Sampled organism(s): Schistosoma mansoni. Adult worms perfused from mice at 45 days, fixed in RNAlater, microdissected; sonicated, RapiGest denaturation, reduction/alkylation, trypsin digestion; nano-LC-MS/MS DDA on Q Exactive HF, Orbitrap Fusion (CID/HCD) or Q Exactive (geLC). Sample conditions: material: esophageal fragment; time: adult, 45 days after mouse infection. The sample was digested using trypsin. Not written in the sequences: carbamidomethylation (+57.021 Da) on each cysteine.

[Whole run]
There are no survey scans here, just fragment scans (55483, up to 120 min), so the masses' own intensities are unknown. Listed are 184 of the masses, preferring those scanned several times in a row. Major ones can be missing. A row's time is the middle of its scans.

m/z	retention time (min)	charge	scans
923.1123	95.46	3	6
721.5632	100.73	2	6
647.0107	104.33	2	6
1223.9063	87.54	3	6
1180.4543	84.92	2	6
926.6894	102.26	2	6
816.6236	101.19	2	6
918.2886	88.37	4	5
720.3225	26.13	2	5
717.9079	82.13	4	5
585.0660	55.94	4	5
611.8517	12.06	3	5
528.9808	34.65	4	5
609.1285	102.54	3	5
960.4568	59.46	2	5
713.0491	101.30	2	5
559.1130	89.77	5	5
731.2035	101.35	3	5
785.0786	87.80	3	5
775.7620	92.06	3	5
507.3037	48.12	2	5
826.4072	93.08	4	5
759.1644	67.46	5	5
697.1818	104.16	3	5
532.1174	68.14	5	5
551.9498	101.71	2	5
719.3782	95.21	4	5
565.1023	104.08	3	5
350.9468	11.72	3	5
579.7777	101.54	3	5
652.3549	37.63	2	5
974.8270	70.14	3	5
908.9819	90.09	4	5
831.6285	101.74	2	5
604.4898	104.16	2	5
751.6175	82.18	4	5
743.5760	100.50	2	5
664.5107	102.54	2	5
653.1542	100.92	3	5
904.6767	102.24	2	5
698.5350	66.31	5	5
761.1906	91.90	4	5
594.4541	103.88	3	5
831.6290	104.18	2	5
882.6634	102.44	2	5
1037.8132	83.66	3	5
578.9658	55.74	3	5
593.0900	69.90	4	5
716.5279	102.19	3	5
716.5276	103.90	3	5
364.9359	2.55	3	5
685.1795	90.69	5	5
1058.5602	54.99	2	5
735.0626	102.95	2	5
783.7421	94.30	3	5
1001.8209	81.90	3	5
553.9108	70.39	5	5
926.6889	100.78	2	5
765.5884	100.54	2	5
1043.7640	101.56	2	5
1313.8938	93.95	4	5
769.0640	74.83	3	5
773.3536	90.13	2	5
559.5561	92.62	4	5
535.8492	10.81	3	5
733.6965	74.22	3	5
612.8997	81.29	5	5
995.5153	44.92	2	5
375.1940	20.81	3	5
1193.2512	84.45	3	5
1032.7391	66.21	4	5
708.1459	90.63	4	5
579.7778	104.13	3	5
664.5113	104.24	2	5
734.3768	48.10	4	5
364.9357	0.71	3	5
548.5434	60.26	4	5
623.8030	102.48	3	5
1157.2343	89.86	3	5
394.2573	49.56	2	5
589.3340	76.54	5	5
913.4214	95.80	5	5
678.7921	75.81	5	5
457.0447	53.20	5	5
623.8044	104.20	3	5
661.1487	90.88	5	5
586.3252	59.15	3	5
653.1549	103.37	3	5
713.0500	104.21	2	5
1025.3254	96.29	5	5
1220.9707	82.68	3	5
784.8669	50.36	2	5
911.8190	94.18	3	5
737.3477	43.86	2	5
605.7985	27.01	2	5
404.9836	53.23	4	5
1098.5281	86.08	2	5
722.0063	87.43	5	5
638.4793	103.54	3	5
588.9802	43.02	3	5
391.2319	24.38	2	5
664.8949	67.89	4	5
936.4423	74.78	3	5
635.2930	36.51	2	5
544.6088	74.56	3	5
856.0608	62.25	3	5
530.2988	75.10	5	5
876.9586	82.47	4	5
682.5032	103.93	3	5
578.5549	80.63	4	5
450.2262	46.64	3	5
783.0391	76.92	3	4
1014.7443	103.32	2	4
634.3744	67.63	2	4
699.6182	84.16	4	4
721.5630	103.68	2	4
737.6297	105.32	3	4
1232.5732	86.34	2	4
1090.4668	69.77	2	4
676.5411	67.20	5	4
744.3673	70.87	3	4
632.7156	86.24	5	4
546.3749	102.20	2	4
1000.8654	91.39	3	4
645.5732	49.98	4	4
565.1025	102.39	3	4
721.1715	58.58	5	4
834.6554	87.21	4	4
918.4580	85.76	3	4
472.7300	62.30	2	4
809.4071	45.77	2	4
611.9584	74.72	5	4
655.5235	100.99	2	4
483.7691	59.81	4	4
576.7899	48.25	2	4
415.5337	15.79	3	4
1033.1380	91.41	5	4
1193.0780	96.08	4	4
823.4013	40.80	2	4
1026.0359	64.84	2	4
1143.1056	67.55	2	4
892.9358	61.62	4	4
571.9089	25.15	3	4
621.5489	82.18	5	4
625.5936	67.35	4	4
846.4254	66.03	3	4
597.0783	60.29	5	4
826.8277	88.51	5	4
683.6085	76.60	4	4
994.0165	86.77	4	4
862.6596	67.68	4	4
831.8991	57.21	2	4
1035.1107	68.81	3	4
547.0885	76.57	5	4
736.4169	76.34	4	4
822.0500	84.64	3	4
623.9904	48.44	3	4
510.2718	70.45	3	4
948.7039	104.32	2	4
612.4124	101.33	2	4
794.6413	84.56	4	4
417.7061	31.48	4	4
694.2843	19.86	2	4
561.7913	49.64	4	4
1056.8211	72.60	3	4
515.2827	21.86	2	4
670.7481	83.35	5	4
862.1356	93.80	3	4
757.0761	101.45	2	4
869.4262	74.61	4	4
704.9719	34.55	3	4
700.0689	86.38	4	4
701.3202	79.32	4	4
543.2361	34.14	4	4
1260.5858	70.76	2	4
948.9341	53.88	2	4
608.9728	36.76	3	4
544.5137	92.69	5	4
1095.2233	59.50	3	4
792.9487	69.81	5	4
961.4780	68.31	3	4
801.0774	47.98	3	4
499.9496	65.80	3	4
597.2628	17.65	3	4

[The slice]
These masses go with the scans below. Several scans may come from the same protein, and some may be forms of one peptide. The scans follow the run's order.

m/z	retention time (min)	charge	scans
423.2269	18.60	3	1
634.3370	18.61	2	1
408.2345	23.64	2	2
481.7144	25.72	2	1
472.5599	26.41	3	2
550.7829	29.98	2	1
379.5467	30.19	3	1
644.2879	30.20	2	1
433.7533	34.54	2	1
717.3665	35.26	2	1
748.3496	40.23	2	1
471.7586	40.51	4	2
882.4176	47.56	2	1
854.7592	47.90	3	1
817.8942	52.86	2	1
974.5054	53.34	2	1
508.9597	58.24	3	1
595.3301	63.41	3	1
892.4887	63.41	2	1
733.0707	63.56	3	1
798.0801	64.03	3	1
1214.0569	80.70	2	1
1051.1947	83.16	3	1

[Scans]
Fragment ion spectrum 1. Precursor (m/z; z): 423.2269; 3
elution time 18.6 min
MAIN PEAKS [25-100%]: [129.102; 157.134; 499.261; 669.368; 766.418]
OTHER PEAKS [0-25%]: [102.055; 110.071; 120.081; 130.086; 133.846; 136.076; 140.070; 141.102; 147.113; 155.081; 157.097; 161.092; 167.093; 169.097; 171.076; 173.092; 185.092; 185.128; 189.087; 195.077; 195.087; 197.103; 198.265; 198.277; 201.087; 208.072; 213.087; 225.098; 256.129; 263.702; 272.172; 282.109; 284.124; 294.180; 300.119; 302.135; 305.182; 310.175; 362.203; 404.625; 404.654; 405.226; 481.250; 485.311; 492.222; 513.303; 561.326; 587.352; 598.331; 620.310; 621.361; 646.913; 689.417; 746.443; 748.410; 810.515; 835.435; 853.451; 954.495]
Likeliest peptide: IAETSPAVHGGTK, 99%
Source protein: Tubulin polymerization-promoting protein (A0A3Q0KVG0)
Explained peaks:
- 102.055: imm. E
- 110.071: imm. H
- 129.102: y1-H2O+
- 130.086: y1-NH3+
- 141.102: PA-CO internal
- 147.113: y1+
- 157.097: SP-CO internal
- 157.134: a2+
- 161.092: TS-CO internal
- 167.093: HG-CO internal
- 169.097: PA internal
- 171.076: TS-H2O internal
- 173.092: y4-NH3++
- 185.092: SP internal
- 185.128: b2+
- 189.087: TS internal
- 195.087: HG internal
- 201.087: AE internal
- 256.129: SPA internal
- 284.124: AET-H2O internal
- 302.135: AET internal
- 305.182: y3+
- 362.203: y4+
- 405.226: PAVH internal
- 481.250: y5-H2O+
- 499.261: y5+
- 598.331: y6+
- 669.368: y7+
- 748.410: y8-H2O+
- 766.418: y8+
- 835.435: y9-H2O+
- 853.451: y9+
- 954.495: y10+

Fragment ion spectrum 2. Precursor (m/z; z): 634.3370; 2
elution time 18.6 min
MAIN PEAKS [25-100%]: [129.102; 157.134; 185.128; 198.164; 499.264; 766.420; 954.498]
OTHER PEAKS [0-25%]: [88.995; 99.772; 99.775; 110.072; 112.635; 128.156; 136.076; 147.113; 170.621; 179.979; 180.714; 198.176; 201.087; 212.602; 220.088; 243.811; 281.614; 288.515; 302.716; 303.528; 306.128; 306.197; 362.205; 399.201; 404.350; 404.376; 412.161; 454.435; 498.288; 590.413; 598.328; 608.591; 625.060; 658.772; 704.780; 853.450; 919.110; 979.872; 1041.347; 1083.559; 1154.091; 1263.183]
Same neutral mass as scan 1, at another charge and at about the same time. Shared peaks include that scan's b2+, y1+, y4+, y5+, y6+, y8+, y9+ and y10+.
Likeliest peptide: IAETSPAVHGGTK, 99%
Source protein: Tubulin polymerization-promoting protein (A0A3Q0KVG0)
Explained peaks:
- 110.072: imm. H
- 129.102: y1-H2O+
- 147.113: y1+
- 157.134: a2+
- 185.128: b2+
- 201.087: AE internal
- 362.205: y4+
- 499.264: y5+
- 598.328: y6+
- 766.420: y8+
- 853.450: y9+
- 954.498: y10+

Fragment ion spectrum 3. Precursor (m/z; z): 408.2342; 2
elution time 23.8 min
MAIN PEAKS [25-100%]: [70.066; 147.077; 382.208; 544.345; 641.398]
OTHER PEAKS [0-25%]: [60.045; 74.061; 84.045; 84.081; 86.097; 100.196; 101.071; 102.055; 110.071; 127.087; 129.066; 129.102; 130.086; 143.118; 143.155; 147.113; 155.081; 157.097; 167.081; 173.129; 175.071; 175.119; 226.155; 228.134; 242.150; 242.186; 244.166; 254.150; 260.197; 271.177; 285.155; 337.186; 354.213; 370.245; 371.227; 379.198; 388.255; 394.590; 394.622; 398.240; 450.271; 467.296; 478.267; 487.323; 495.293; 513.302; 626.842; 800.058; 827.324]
Likeliest peptide: SSPGVQLK, 99%
Source protein: HSac2 domain-containing protein (G4VTM0)
Explained peaks:
- 60.045: a1+
- 70.066: imm. P
- 84.045: imm. Q-NH3
- 84.081: imm. K-NH3
- 86.097: imm. L/I
- 101.071: imm. Q
- 127.087: PG-CO internal
- 129.102: y1-H2O+
- 130.086: y1-NH3+
- 147.077: a2+
- 147.113: y1+
- 155.081: PG internal
- 157.097: GV internal
- 175.071: b2+
- 228.134: VQ internal
- 242.150: QL internal
- 242.186: y2-H2O+
- 244.166: y4++
- 254.150: PGV internal
- 260.197: y2+
- 285.155: GVQ internal
- 370.245: y3-H2O+
- 371.227: y3-NH3+
- 382.208: PGVQ internal
- 388.255: y3+
- 398.240: GVQL internal
- 487.323: y4+
- 495.293: PGVQL internal
- 544.345: y5+
- 641.398: y6+

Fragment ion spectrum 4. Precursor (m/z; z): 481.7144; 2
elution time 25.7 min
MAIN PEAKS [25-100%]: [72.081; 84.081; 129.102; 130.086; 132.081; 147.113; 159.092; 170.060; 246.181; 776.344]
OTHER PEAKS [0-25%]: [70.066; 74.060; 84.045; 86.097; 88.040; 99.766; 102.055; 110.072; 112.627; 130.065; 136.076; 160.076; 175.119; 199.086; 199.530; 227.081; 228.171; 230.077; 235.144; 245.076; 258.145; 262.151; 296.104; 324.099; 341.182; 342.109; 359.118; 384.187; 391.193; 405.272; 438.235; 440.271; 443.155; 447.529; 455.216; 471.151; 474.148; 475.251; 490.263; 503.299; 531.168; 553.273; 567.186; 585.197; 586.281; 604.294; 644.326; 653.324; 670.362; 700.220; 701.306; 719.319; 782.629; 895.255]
Likeliest peptide: WGDENDVK, 99%
Source protein: HSac2 domain-containing protein (G4VTM0)
Explained peaks:
- 72.081: imm. V
- 84.045: imm. E-H2O
- 84.081: imm. K-NH3
- 88.040: imm. D
- 102.055: imm. E
- 129.102: y1-H2O+
- 130.086: y1-NH3+
- 147.113: y1+
- 159.092: imm. W
- 228.171: y2-H2O+
- 246.181: y2+
- 359.118: DEN internal
- 474.148: DEND internal
- 475.251: y4+
- 585.197: b5-NH3+
- 586.281: y5-H2O+
- 604.294: y5+
- 700.220: b6-NH3+
- 701.306: y6-H2O+
- 719.319: y6+
- 776.344: y7+

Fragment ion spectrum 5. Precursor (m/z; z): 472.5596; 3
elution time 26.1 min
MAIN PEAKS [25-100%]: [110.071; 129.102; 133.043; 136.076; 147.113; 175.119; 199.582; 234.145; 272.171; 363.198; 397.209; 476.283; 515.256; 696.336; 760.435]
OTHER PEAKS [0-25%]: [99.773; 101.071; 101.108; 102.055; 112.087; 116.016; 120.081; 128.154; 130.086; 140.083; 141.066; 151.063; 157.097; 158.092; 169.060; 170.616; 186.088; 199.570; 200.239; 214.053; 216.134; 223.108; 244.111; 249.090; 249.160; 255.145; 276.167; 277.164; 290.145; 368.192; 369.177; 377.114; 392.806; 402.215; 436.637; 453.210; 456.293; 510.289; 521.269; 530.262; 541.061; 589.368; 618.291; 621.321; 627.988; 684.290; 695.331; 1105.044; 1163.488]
Likeliest peptide: KICTDCQIYSK, 99%
Source protein: Tubulin polymerization-promoting protein (A0A3Q0KVG0)
Explained peaks:
- 101.071: imm. Q
- 101.108: a1+
- 129.102: y1-H2O+
- 130.086: y1-NH3+
- 133.043: imm. C(cam)
- 136.076: imm. Y
- 147.113: y1+
- 216.134: y2-H2O+
- 234.145: y2+
- 377.114: CTD internal
- 397.209: y3+
- 402.215: b3+
- 510.289: y4+
- 618.291: b5+
- 621.321: y5-NH3+

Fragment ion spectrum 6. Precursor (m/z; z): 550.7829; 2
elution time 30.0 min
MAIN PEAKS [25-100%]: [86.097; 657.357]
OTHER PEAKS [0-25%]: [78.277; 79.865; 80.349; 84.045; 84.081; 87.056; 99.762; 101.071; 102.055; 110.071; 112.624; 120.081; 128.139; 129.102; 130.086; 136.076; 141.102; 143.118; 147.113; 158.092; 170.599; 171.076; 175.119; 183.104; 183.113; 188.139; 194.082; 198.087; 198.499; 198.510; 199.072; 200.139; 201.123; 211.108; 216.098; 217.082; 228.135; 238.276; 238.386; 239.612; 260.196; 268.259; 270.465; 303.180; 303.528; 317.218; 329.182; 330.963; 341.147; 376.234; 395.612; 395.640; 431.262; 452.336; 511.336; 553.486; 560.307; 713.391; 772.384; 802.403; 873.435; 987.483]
Likeliest peptide: LNTDPENGLK, 99%
Source protein: Sodium/potassium-transporting ATPase subunit alpha (G4VGA5)
Explained peaks:
- 84.045: imm. E-H2O
- 84.081: imm. K-NH3
- 86.097: imm. L/I
- 87.056: imm. N
- 102.055: imm. E
- 129.102: y1-H2O+
- 130.086: y1-NH3+
- 147.113: y1+
- 198.087: NT-H2O internal
- 199.072: TD-H2O internal
- 200.139: a2+
- 211.108: b2-NH3+
- 216.098: NT internal
- 217.082: TD internal
- 228.135: b2+
- 260.196: y2+
- 317.218: y3+
- 329.182: b3+
- 341.147: PEN internal
- 431.262: y4+
- 560.307: y5+
- 657.357: y6+
- 772.384: y7+
- 873.435: y8+
- 987.483: y9+

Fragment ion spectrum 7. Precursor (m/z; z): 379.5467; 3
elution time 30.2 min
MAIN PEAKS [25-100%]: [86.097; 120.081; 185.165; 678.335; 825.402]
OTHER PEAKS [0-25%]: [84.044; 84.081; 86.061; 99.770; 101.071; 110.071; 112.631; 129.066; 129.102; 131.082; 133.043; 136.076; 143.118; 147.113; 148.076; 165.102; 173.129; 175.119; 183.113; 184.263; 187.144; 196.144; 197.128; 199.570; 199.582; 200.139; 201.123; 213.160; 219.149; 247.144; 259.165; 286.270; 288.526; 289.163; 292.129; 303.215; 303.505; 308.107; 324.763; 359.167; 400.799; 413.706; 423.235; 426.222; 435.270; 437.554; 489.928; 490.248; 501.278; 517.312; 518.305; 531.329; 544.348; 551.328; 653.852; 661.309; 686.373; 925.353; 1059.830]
Likeliest peptide: VLVFCNTKR, 99%
Source protein: RNA helicase (A0A3Q0KQD4)
Explained peaks:
- 84.081: imm. K-NH3
- 86.097: imm. L/I
- 120.081: imm. F
- 133.043: imm. C(cam)
- 175.119: y1+
- 185.165: a2+
- 213.160: b2+
- 219.149: VF-CO internal
- 247.144: VF internal
- 303.215: y2+
- 308.107: FC internal
- 501.278: y4-NH3+
- 518.305: y4+
- 661.309: y5-NH3+
- 678.335: y5+
- 825.402: y6+

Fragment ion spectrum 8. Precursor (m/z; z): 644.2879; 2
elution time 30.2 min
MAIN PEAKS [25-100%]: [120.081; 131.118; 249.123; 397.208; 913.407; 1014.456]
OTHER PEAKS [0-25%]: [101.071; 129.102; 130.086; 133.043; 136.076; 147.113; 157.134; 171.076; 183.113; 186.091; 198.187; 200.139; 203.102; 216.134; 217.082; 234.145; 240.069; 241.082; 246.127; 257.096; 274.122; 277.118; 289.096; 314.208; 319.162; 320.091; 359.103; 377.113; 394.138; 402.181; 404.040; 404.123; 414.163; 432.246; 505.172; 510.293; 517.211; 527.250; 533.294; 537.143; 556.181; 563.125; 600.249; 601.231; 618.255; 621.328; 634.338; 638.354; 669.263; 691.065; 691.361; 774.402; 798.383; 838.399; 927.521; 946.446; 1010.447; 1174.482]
Against scan 5, the neutral mass is about 128.10 Da lighter. Shared peaks include that scan's y1+, y2+, y3+ and y4+. Shifted by that mass: scan 5's b3+ to 274.122 (b2+ here).
Likeliest peptide: ICTDCQIYSK, 99%
Source protein: Tubulin polymerization-promoting protein (A0A3Q0KVG0)
Explained peaks:
- 101.071: imm. Q
- 129.102: y1-H2O+
- 130.086: y1-NH3+
- 133.043: imm. C(cam)
- 136.076: imm. Y
- 147.113: y1+
- 216.134: y2-H2O+
- 234.145: y2+
- 246.127: a2+
- 274.122: b2+
- 359.103: CTD-H2O internal
- 377.113: CTD internal
- 397.208: y3+
- 402.181: CQI internal
- 404.123: DCQ internal
- 505.172: TDCQ internal
- 510.293: y4+
- 517.211: DCQI internal
- 537.143: CTDC internal
- 621.328: y5-NH3+
- 638.354: y5+
- 798.383: y6+
- 913.407: y7+
- 1014.456: y8+
- 1174.482: y9+

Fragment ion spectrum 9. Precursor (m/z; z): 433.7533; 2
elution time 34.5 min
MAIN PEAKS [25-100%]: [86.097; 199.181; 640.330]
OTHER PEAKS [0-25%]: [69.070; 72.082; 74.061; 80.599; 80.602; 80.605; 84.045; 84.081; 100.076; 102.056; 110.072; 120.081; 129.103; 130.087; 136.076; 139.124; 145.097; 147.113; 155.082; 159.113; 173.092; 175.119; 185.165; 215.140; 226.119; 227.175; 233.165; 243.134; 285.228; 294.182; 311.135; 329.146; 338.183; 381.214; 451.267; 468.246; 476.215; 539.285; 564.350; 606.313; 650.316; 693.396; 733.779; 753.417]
Likeliest peptide: IITASSFK, 99%
Source protein: Sodium/potassium-transporting ATPase subunit alpha (G4VGA5)
Explained peaks:
- 74.061: imm. T
- 84.081: imm. K-NH3
- 86.097: imm. L/I
- 120.081: imm. F
- 129.103: y1-H2O+
- 130.087: y1-NH3+
- 145.097: TA-CO internal
- 147.113: y1+
- 155.082: TA-H2O internal
- 173.092: TA internal
- 199.181: a2+
- 215.140: IT internal
- 227.175: b2+
- 294.182: y2+
- 381.214: y3+
- 468.246: y4+
- 539.285: y5+
- 640.330: y6+
- 753.417: y7+

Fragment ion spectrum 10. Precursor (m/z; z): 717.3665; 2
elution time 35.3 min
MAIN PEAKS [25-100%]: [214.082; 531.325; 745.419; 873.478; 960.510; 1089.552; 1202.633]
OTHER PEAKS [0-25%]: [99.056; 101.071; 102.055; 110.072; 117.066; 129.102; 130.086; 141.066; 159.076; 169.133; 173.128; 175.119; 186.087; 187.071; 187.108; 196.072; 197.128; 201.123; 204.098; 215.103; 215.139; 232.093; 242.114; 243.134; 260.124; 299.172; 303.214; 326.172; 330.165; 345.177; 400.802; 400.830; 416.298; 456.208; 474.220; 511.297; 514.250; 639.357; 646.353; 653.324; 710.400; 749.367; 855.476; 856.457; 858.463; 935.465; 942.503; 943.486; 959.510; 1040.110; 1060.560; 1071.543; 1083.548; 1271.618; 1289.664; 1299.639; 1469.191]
Likeliest peptide: none found

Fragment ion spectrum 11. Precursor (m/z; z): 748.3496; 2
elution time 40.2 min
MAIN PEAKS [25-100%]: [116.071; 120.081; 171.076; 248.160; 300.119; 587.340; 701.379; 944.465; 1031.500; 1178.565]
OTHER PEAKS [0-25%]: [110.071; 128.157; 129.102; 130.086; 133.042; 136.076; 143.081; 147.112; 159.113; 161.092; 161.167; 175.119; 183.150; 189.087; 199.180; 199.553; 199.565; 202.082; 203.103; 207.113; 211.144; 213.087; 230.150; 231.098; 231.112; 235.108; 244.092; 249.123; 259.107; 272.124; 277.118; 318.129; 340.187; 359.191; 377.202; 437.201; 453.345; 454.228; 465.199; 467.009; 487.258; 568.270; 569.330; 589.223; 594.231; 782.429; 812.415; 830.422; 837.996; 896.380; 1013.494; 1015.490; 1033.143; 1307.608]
Likeliest peptide: STEFSNENPLETK, 99%
Source protein: Sodium/potassium-transporting ATPase subunit alpha (G4VGA5)
Explained peaks:
- 120.081: imm. F
- 129.102: y1-H2O+
- 130.086: y1-NH3+
- 147.112: y1+
- 161.092: a2+
- 171.076: b2-H2O+
- 183.150: PL-CO internal
- 189.087: b2+
- 202.082: SN internal
- 203.103: TE-CO internal
- 207.113: FS-CO internal
- 211.144: PL internal
- 213.087: TE-H2O internal
- 230.150: y2-H2O+
- 231.098: TE internal
- 235.108: FS internal
- 244.092: NE internal
- 248.160: y2+
- 249.123: EF-CO internal
- 259.107: EF-H2O internal
- 277.118: EF internal
- 300.119: b3-H2O+
- 318.129: b3+
- 340.187: PLE internal
- 359.191: y3-H2O+
- 377.202: y3+
- 437.201: a4+
- 454.228: ENPL internal
- 465.199: b4+
- 569.330: y5-H2O+
- 587.340: y5+
- 701.379: y6+
- 812.415: y7-H2O+
- 830.422: y7+
- 944.465: y8+
- 1013.494: y9-H2O+
- 1031.500: y9+
- 1178.565: y10+
- 1307.608: y11+

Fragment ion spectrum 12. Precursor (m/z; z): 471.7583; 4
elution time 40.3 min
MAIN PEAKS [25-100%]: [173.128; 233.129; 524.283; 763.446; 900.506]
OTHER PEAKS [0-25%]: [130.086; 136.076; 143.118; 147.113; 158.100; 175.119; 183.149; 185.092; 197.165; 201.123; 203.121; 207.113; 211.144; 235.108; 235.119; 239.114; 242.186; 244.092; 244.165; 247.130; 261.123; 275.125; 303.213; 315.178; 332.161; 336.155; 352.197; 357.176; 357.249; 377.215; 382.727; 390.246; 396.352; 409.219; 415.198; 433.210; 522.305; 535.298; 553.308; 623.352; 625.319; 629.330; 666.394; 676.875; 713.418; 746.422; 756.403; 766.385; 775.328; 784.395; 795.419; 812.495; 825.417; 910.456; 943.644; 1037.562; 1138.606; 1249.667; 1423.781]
Likeliest peptide: SLPYATLTHHPLYSKR, 99%
Source protein: HSac2 domain-containing protein (G4VTM0)
Explained peaks:
- 136.076: imm. Y
- 173.128: a2+
- 175.119: y1+
- 183.149: LP-CO internal
- 201.123: b2+
- 207.113: YA-CO internal
- 211.144: LP internal
- 233.129: PY-CO internal
- 235.108: YA internal
- 235.119: HP internal
- 239.114: TH internal
- 247.130: HH-CO internal
- 261.123: PY internal
- 275.125: HH internal
- 303.213: y2+
- 332.161: PYA internal
- 336.155: YAT internal
- 352.197: LTH internal
- 390.246: y3+
- 433.210: PYAT internal
- 535.298: y4-H2O+
- 553.308: y4+
- 666.394: y5+
- 676.875: y11++
- 763.446: y6+
- 900.506: y7+
- 1037.562: y8+
- 1138.606: y9+
- 1423.781: y12+

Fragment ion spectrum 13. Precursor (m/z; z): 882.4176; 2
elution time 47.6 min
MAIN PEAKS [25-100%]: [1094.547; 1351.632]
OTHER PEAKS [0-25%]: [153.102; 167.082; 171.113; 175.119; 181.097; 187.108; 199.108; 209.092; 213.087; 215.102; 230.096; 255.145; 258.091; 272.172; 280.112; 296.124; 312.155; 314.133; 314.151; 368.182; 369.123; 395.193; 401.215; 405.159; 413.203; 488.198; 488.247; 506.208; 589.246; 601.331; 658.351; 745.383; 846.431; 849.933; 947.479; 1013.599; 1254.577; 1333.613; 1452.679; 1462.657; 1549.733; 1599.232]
Likeliest peptide: VDPTPCFTTSGISEPR, 99%
Source protein: Tubulin polymerization-promoting protein (A0A3Q0KVG0)
Explained peaks:
- 171.113: GI internal
- 175.119: y1+
- 181.097: PT-H2O internal
- 187.108: a2+
- 199.108: PT internal
- 213.087: DP internal
- 215.102: b2+
- 230.096: PC-CO internal
- 255.145: y2-NH3+
- 258.091: PC internal
- 272.172: y2+
- 296.124: DPT-H2O internal
- 312.155: b3+
- 314.133: DPT internal
- 395.193: b4-H2O+
- 401.215: y3+
- 405.159: PCF internal
- 413.203: b4+
- 488.247: y4+
- 506.208: TPCF internal
- 601.331: y5+
- 658.351: y6+
- 745.383: y7+
- 846.431: y8+
- 947.479: y9+
- 1094.547: y10+
- 1254.577: y11+
- 1333.613: y12-H2O+
- 1351.632: y12+
- 1452.679: y13+
- 1549.733: y14+

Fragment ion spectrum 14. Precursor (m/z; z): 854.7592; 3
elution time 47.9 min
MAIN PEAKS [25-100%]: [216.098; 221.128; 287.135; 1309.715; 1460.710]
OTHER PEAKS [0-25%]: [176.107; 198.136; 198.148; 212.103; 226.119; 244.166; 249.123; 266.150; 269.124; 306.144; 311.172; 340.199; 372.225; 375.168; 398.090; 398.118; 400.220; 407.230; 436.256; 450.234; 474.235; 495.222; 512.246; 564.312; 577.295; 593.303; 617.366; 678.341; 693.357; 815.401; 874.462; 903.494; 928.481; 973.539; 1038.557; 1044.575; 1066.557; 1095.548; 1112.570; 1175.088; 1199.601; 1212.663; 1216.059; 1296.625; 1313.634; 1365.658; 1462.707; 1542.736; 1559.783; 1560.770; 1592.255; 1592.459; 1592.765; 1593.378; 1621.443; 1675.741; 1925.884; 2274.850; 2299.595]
Likeliest peptide: TFGSVGSGPNVVFNSPSIHTNTTNK, 90%
Source protein: Putative growth factor receptor-bound protein (G4VQT2)
Explained peaks:
- 221.128: a2+
- 249.123: b2+
- 269.124: GPN internal
- 306.144: b3+
- 311.172: PNV internal
- 375.168: b4-H2O+
- 474.235: b5-H2O+
- 577.295: y5+
- 678.341: y6+
- 815.401: y7+
- 928.481: y8+
- 1095.548: y10-NH3+
- 1112.570: y10+
- 1199.601: y11+
- 1296.625: y12-NH3+
- 1313.634: y12+
- 1460.710: y13+
- 1559.783: y14+
Looks chimeric with: TNAIPPAAVQEPIYPK (2+, m/z 854.97): b2+ 216.098, y2+ 244.166, b3+ 287.135, b4+ 400.220, y3+ 407.230, y5+ 617.366, y7+ 874.462, y8+ 973.539, y9+ 1044.575, y11+ 1212.663, y12+ 1309.715

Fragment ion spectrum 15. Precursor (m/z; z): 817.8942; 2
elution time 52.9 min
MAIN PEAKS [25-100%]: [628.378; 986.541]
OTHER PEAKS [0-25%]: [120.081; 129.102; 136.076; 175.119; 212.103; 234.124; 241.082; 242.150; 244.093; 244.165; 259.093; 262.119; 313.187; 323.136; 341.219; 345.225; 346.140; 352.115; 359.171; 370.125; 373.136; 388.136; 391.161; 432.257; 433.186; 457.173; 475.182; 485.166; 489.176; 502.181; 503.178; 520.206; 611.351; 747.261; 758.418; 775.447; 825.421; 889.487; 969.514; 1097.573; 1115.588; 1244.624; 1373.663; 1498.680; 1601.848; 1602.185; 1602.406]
Likeliest peptide: FNEEEPNFPVSGLR, 99%
Source protein: Sodium/potassium-transporting ATPase subunit alpha (G4VGA5)
Explained peaks:
- 120.081: imm. F
- 175.119: y1+
- 212.103: PN internal
- 234.124: a2+
- 241.082: EE-H2O internal
- 244.093: NE internal
- 259.093: EE internal
- 262.119: b2+
- 345.225: y3+
- 359.171: PNF internal
- 370.125: EEE-H2O internal
- 373.136: NEE internal
- 388.136: EEE internal
- 391.161: b3+
- 432.257: y4+
- 502.181: NEEE internal
- 503.178: b4-NH3+
- 520.206: b4+
- 611.351: y6-NH3+
- 628.378: y6+
- 758.418: y7-NH3+
- 775.447: y7+
- 889.487: y8+
- 969.514: y9-NH3+
- 986.541: y9+
- 1097.573: y10-H2O+
- 1115.588: y10+
- 1244.624: y11+
- 1373.663: y12+

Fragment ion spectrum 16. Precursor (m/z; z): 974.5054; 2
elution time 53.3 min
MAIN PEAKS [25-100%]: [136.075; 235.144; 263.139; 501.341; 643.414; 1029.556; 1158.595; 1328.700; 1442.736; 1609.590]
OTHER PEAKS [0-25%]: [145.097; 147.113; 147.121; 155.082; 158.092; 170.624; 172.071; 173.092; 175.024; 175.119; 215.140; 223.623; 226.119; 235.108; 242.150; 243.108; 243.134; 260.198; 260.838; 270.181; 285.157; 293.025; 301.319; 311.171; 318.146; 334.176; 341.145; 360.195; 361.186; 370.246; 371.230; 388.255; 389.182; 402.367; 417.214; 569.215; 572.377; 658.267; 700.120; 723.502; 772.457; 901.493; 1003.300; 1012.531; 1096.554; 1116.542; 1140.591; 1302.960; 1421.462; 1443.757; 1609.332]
Likeliest peptide: VYATANGIEQEEAAIQLK, 99%
Source protein: Tubulin polymerization-promoting protein (A0A3Q0KVG0)
Explained peaks:
- 136.075: imm. Y
- 145.097: AT-CO internal
- 147.113: y1+
- 155.082: AT-H2O internal
- 172.071: NG internal
- 173.092: AT internal
- 215.140: IE-CO internal
- 235.108: YA internal
- 235.144: a2+
- 242.150: IQ internal
- 243.108: ANG internal
- 243.134: IE internal
- 260.198: y2+
- 263.139: b2+
- 285.157: NGI internal
- 334.176: b3+
- 370.246: y3-H2O+
- 371.230: y3-NH3+
- 388.255: y3+
- 417.214: b4-H2O+
- 501.341: y4+
- 572.377: y5+
- 643.414: y6+
- 772.457: y7+
- 901.493: y8+
- 1012.531: y9-NH3+
- 1029.556: y9+
- 1140.591: y10-H2O+
- 1158.595: y10+
- 1328.700: y12+
- 1442.736: y13+

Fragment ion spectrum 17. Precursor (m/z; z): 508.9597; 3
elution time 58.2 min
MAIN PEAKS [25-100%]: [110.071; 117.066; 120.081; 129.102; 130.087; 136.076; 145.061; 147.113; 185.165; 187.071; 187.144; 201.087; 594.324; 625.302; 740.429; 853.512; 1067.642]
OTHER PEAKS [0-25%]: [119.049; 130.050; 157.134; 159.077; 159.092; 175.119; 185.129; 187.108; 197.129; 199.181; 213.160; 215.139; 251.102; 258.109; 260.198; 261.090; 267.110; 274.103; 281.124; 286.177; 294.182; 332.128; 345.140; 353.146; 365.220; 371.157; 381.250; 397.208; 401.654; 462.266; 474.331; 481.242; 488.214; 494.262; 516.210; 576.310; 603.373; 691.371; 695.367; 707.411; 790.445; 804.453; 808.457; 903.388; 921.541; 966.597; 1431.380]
Likeliest peptide: SGEAITLIHETLLK, 99%
Source protein: RNA helicase (A0A3Q0KQD4)
Explained peaks:
- 110.071: imm. H
- 117.066: a2+
- 129.102: y1-H2O+
- 130.087: y1-NH3+
- 145.061: b2+
- 147.113: y1+
- 187.144: y3++
- 258.109: GEA internal
- 260.198: y2+
- 274.103: b3+
- 286.177: AIT internal
- 345.140: b4+
- 474.331: y4+
- 481.242: IHET internal
- 603.373: y5+
- 740.429: y6+
- 853.512: y7+
- 966.597: y8+
- 1067.642: y9+

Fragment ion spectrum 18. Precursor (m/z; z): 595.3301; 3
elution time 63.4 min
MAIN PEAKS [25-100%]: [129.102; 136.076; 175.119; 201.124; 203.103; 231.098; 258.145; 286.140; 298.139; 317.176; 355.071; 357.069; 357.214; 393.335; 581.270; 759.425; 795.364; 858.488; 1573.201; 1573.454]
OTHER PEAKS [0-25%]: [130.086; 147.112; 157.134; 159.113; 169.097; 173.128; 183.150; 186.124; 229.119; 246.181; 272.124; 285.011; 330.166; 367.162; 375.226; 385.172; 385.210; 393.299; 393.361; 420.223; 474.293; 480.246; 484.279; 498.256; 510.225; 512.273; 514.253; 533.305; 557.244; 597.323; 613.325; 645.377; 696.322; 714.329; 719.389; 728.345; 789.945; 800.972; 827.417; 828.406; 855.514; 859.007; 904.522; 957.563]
Likeliest peptide: TEVPAESIVVGDIVEVK, 99%
Source protein: Sodium/potassium-transporting ATPase subunit alpha (G4VGA5)
Explained peaks:
- 129.102: y1-H2O+
- 130.086: y1-NH3+
- 147.112: y1+
- 203.103: a2+
- 231.098: b2+
- 246.181: y2+
- 272.124: VGD internal
- 286.140: GDI internal
- 298.139: PAE internal
- 330.166: b3+
- 357.214: y3-H2O+
- 375.226: y3+
- 385.172: PAES internal
- 385.210: VGDI internal
- 474.293: y4+
- 480.246: b5-H2O+
- 498.256: b5+
- 597.323: PAESIV internal
- 696.322: b7-H2O+
- 714.329: b7+
- 719.389: y14-NH3++
- 759.425: y7+
- 827.417: b8+
- 858.488: y8+
- 957.563: y9+

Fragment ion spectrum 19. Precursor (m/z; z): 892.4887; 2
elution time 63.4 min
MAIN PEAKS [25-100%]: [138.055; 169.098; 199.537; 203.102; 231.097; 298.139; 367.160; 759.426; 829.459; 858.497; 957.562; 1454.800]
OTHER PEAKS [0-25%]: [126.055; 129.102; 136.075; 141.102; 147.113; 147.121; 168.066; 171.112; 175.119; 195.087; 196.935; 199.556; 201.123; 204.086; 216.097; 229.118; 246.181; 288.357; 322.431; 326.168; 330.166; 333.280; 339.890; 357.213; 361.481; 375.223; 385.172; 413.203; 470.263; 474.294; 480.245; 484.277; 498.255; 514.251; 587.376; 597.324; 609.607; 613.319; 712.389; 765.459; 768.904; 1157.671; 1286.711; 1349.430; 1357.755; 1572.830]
Same neutral mass as scan 18, at another charge and at about the same time. The peaks in common include scan 18's b5+, y1+, y2+, y3+, y4+, y7+, y8+ and y9+.
Likeliest peptide: TEVPAESIVVGDIVEVK, 99%
Source protein: Sodium/potassium-transporting ATPase subunit alpha (G4VGA5)
Explained peaks:
- 129.102: y1-H2O+
- 141.102: PA-CO internal
- 147.113: y1+
- 169.098: PA internal
- 201.123: SI internal
- 203.102: a2+
- 229.118: EV internal
- 231.097: b2+
- 246.181: y2+
- 298.139: PAE internal
- 326.168: EVP internal
- 330.166: b3+
- 357.213: y3-H2O+
- 375.223: y3+
- 385.172: PAES internal
- 470.263: a5+
- 474.294: y4+
- 480.245: b5-H2O+
- 498.255: b5+
- 587.376: y5+
- 597.324: PAESIV internal
- 759.426: y7+
- 858.497: y8+
- 957.562: y9+
- 1157.671: y11+
- 1286.711: y12+
- 1357.755: y13+
- 1454.800: y14+

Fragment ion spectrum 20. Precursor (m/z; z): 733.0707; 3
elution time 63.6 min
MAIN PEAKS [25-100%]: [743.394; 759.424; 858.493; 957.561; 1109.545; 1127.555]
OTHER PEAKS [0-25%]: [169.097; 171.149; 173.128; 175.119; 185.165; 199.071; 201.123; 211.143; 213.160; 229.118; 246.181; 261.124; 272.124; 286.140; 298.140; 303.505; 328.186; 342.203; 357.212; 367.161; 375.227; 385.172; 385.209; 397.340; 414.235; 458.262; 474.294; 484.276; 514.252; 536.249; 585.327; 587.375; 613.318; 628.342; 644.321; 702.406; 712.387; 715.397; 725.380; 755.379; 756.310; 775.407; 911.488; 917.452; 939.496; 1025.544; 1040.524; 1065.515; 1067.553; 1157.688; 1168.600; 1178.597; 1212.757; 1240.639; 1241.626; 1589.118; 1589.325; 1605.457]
Against scan 18, this peptide measures about 413.22 Da heavier. Shared peaks include that scan's y2+, y3+, y4+, y7+, y8+ and y9+. Shifted by that mass: that scan's b2+ to 644.321 (b6+ here), b3+ to 743.394 (b7+ here), b5+ to 911.488 (b9+ here), b7+ to 1127.555 (b11+ here), b8+ to 1240.639 (b12+ here).
Likeliest peptide: DGLKTEVPAESIVVGDIVEVK, 99%
Source protein: Sodium/potassium-transporting ATPase subunit alpha (G4VGA5)
Explained peaks:
- 169.097: PA internal
- 173.128: SI-CO internal
- 185.165: IV-CO internal
- 201.123: SI internal
- 213.160: IV internal
- 229.118: EV internal
- 246.181: y2+
- 272.124: VGD internal
- 286.140: b3+
- 298.140: PAE internal
- 328.186: DIV internal
- 342.203: IVE internal
- 357.212: y3-H2O+
- 375.227: y3+
- 385.172: PAES internal
- 385.209: VGDI internal
- 414.235: b4+
- 458.262: KTEV internal
- 474.294: y4+
- 587.375: y5+
- 644.321: b6+
- 702.406: y6+
- 715.397: a7+
- 725.380: b7-H2O+
- 743.394: b7+
- 759.424: y7+
- 858.493: y8+
- 911.488: b9+
- 957.561: y9+
- 1040.524: b10+
- 1109.545: b11-H2O+
- 1127.555: b11+
- 1157.688: y11+
- 1240.639: b12+
Looks chimeric with: AALQPYFQLTQAIHAGDLSR (3+, m/z 734.05): y1+ 175.119, y7+ 755.379, y9+ 939.496, y10+ 1067.553, y11+ 1168.600

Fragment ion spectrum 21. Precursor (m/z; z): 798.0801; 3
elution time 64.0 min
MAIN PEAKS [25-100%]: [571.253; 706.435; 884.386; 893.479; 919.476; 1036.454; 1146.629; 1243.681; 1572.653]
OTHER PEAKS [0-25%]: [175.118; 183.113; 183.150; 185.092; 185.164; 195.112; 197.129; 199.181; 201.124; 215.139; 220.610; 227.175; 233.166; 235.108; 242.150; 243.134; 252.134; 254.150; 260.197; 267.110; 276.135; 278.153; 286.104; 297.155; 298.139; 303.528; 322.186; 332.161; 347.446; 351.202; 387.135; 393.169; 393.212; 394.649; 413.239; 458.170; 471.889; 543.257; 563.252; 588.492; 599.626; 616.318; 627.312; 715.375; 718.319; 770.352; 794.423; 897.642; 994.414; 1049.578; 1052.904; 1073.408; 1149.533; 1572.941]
Likeliest peptide: EHPAQMNLDLPPGVVFTNLSGR, 90%
Source protein: Putative growth factor receptor-bound protein (G4VQT2)
Explained peaks:
- 175.118: y1+
- 252.134: PPG internal
- 254.150: PGV internal
- 267.110: b2+
- 297.155: PAQ internal
- 351.202: PPGV internal
- 563.252: b5+
- 794.423: y7+
- 893.479: y8+
- 1036.454: b9+
- 1049.578: y10+
- 1146.629: y11+
- 1149.533: b10+
- 1243.681: y12+

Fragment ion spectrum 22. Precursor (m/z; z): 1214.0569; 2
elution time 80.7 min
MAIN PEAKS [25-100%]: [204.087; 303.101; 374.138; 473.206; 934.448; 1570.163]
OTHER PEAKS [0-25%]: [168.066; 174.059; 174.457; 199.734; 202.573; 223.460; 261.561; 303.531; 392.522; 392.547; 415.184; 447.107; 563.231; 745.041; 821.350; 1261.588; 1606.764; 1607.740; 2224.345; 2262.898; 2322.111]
Likeliest peptide: [+42.0106]-MEAVANYPFTPTEPDELGFEK, 90%
Source protein: Putative growth factor receptor-bound protein (G4VQT2)
Explained peaks:
- 174.059: b1+
- 303.101: b2+
- 374.138: b3+
- 415.184: DELG internal
- 473.206: b4+
- 821.350: b7+
- 934.448: y8+
- 1261.588: y11+
- 1606.764: y14+

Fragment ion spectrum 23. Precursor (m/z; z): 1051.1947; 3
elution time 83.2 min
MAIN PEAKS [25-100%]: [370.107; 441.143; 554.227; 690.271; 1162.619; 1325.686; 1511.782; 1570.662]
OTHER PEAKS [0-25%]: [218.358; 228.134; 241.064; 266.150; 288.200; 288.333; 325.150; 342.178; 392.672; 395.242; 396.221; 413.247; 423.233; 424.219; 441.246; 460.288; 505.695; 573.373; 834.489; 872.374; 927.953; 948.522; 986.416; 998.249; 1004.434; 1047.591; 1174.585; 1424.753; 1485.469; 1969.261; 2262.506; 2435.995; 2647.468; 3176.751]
Likeliest peptide: QVNVPGAGYEDLSNPVSVYDVNNFLTALR, 90%
Source protein: HSac2 domain-containing protein (G4VTM0)
Explained peaks:
- 228.134: b2+
- 288.200: y2+
- 325.150: b3-NH3+
- 342.178: b3+
- 423.233: b4-H2O+
- 424.219: b4-NH3+
- 441.246: b4+
- 460.288: y4+
- 573.373: y5+
- 834.489: y7+
- 948.522: y8+
- 1047.591: y9+
- 1162.619: y10+
- 1325.686: y11+
- 1424.753: y12+
- 1511.782: y13+

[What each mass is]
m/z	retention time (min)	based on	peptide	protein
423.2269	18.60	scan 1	IAETSPAVHGGTK	Tubulin polymerization-promoting protein (A0A3Q0KVG0)
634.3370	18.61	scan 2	IAETSPAVHGGTK	Tubulin polymerization-promoting protein (A0A3Q0KVG0)
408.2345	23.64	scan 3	SSPGVQLK	HSac2 domain-containing protein (G4VTM0)
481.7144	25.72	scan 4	WGDENDVK	HSac2 domain-containing protein (G4VTM0)
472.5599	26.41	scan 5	KICTDCQIYSK	Tubulin polymerization-promoting protein (A0A3Q0KVG0)
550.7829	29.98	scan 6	LNTDPENGLK	Sodium/potassium-transporting ATPase subunit alpha (G4VGA5)
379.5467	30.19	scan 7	VLVFCNTKR	RNA helicase (A0A3Q0KQD4)
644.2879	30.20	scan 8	ICTDCQIYSK	Tubulin polymerization-promoting protein (A0A3Q0KVG0)
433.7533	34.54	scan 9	IITASSFK	Sodium/potassium-transporting ATPase subunit alpha (G4VGA5)
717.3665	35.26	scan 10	unknown	-
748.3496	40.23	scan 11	STEFSNENPLETK	Sodium/potassium-transporting ATPase subunit alpha (G4VGA5)
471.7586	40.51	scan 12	SLPYATLTHHPLYSKR	HSac2 domain-containing protein (G4VTM0)
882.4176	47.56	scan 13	VDPTPCFTTSGISEPR	Tubulin polymerization-promoting protein (A0A3Q0KVG0)
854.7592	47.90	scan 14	TFGSVGSGPNVVFNSPSIHTNTTNK	Putative growth factor receptor-bound protein (G4VQT2)
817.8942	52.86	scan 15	FNEEEPNFPVSGLR	Sodium/potassium-transporting ATPase subunit alpha (G4VGA5)
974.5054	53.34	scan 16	VYATANGIEQEEAAIQLK	Tubulin polymerization-promoting protein (A0A3Q0KVG0)
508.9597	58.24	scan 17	SGEAITLIHETLLK	RNA helicase (A0A3Q0KQD4)
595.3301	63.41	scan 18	TEVPAESIVVGDIVEVK	Sodium/potassium-transporting ATPase subunit alpha (G4VGA5)
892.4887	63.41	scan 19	TEVPAESIVVGDIVEVK	Sodium/potassium-transporting ATPase subunit alpha (G4VGA5)
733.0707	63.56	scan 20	DGLKTEVPAESIVVGDIVEVK	Sodium/potassium-transporting ATPase subunit alpha (G4VGA5)
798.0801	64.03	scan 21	EHPAQMNLDLPPGVVFTNLSGR	Putative growth factor receptor-bound protein (G4VQT2)
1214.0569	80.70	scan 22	[+42.0106]-MEAVANYPFTPTEPDELGFEK	Putative growth factor receptor-bound protein (G4VQT2)
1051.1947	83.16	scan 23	QVNVPGAGYEDLSNPVSVYDVNNFLTALR	HSac2 domain-containing protein (G4VTM0)

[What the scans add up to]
- Scans 1, 2, 5, 8, 13 and 16: 5 peptides of Tubulin polymerization-promoting protein (A0A3Q0KVG0). These scans cover residues 31-41, 79-96, 99-111 and 149-164 of its 165 residues.
- Scans 3, 4, 12 and 23: 4 peptides of HSac2 domain-containing protein (G4VTM0). These scans cover residues 136-151, 162-177 and 184-212 of its 255 residues.
- Scans 6, 9, 11, 15, 18, 19 and 20: 6 peptides of Sodium/potassium-transporting ATPase subunit alpha (G4VGA5). These scans cover residues 49-58, 168-188, 199-206, 222-234 and 564-577 of its 1016 residues.
- Scans 7 and 17: 2 peptides of RNA helicase (A0A3Q0KQD4). These scans cover residues 438-446 and 532-545 of its 625 residues.
- Scans 14, 21 and 22: 3 peptides of Putative growth factor receptor-bound protein (G4VQT2). These scans cover residues 1-21, 164-188 and 204-225 of its 317 residues.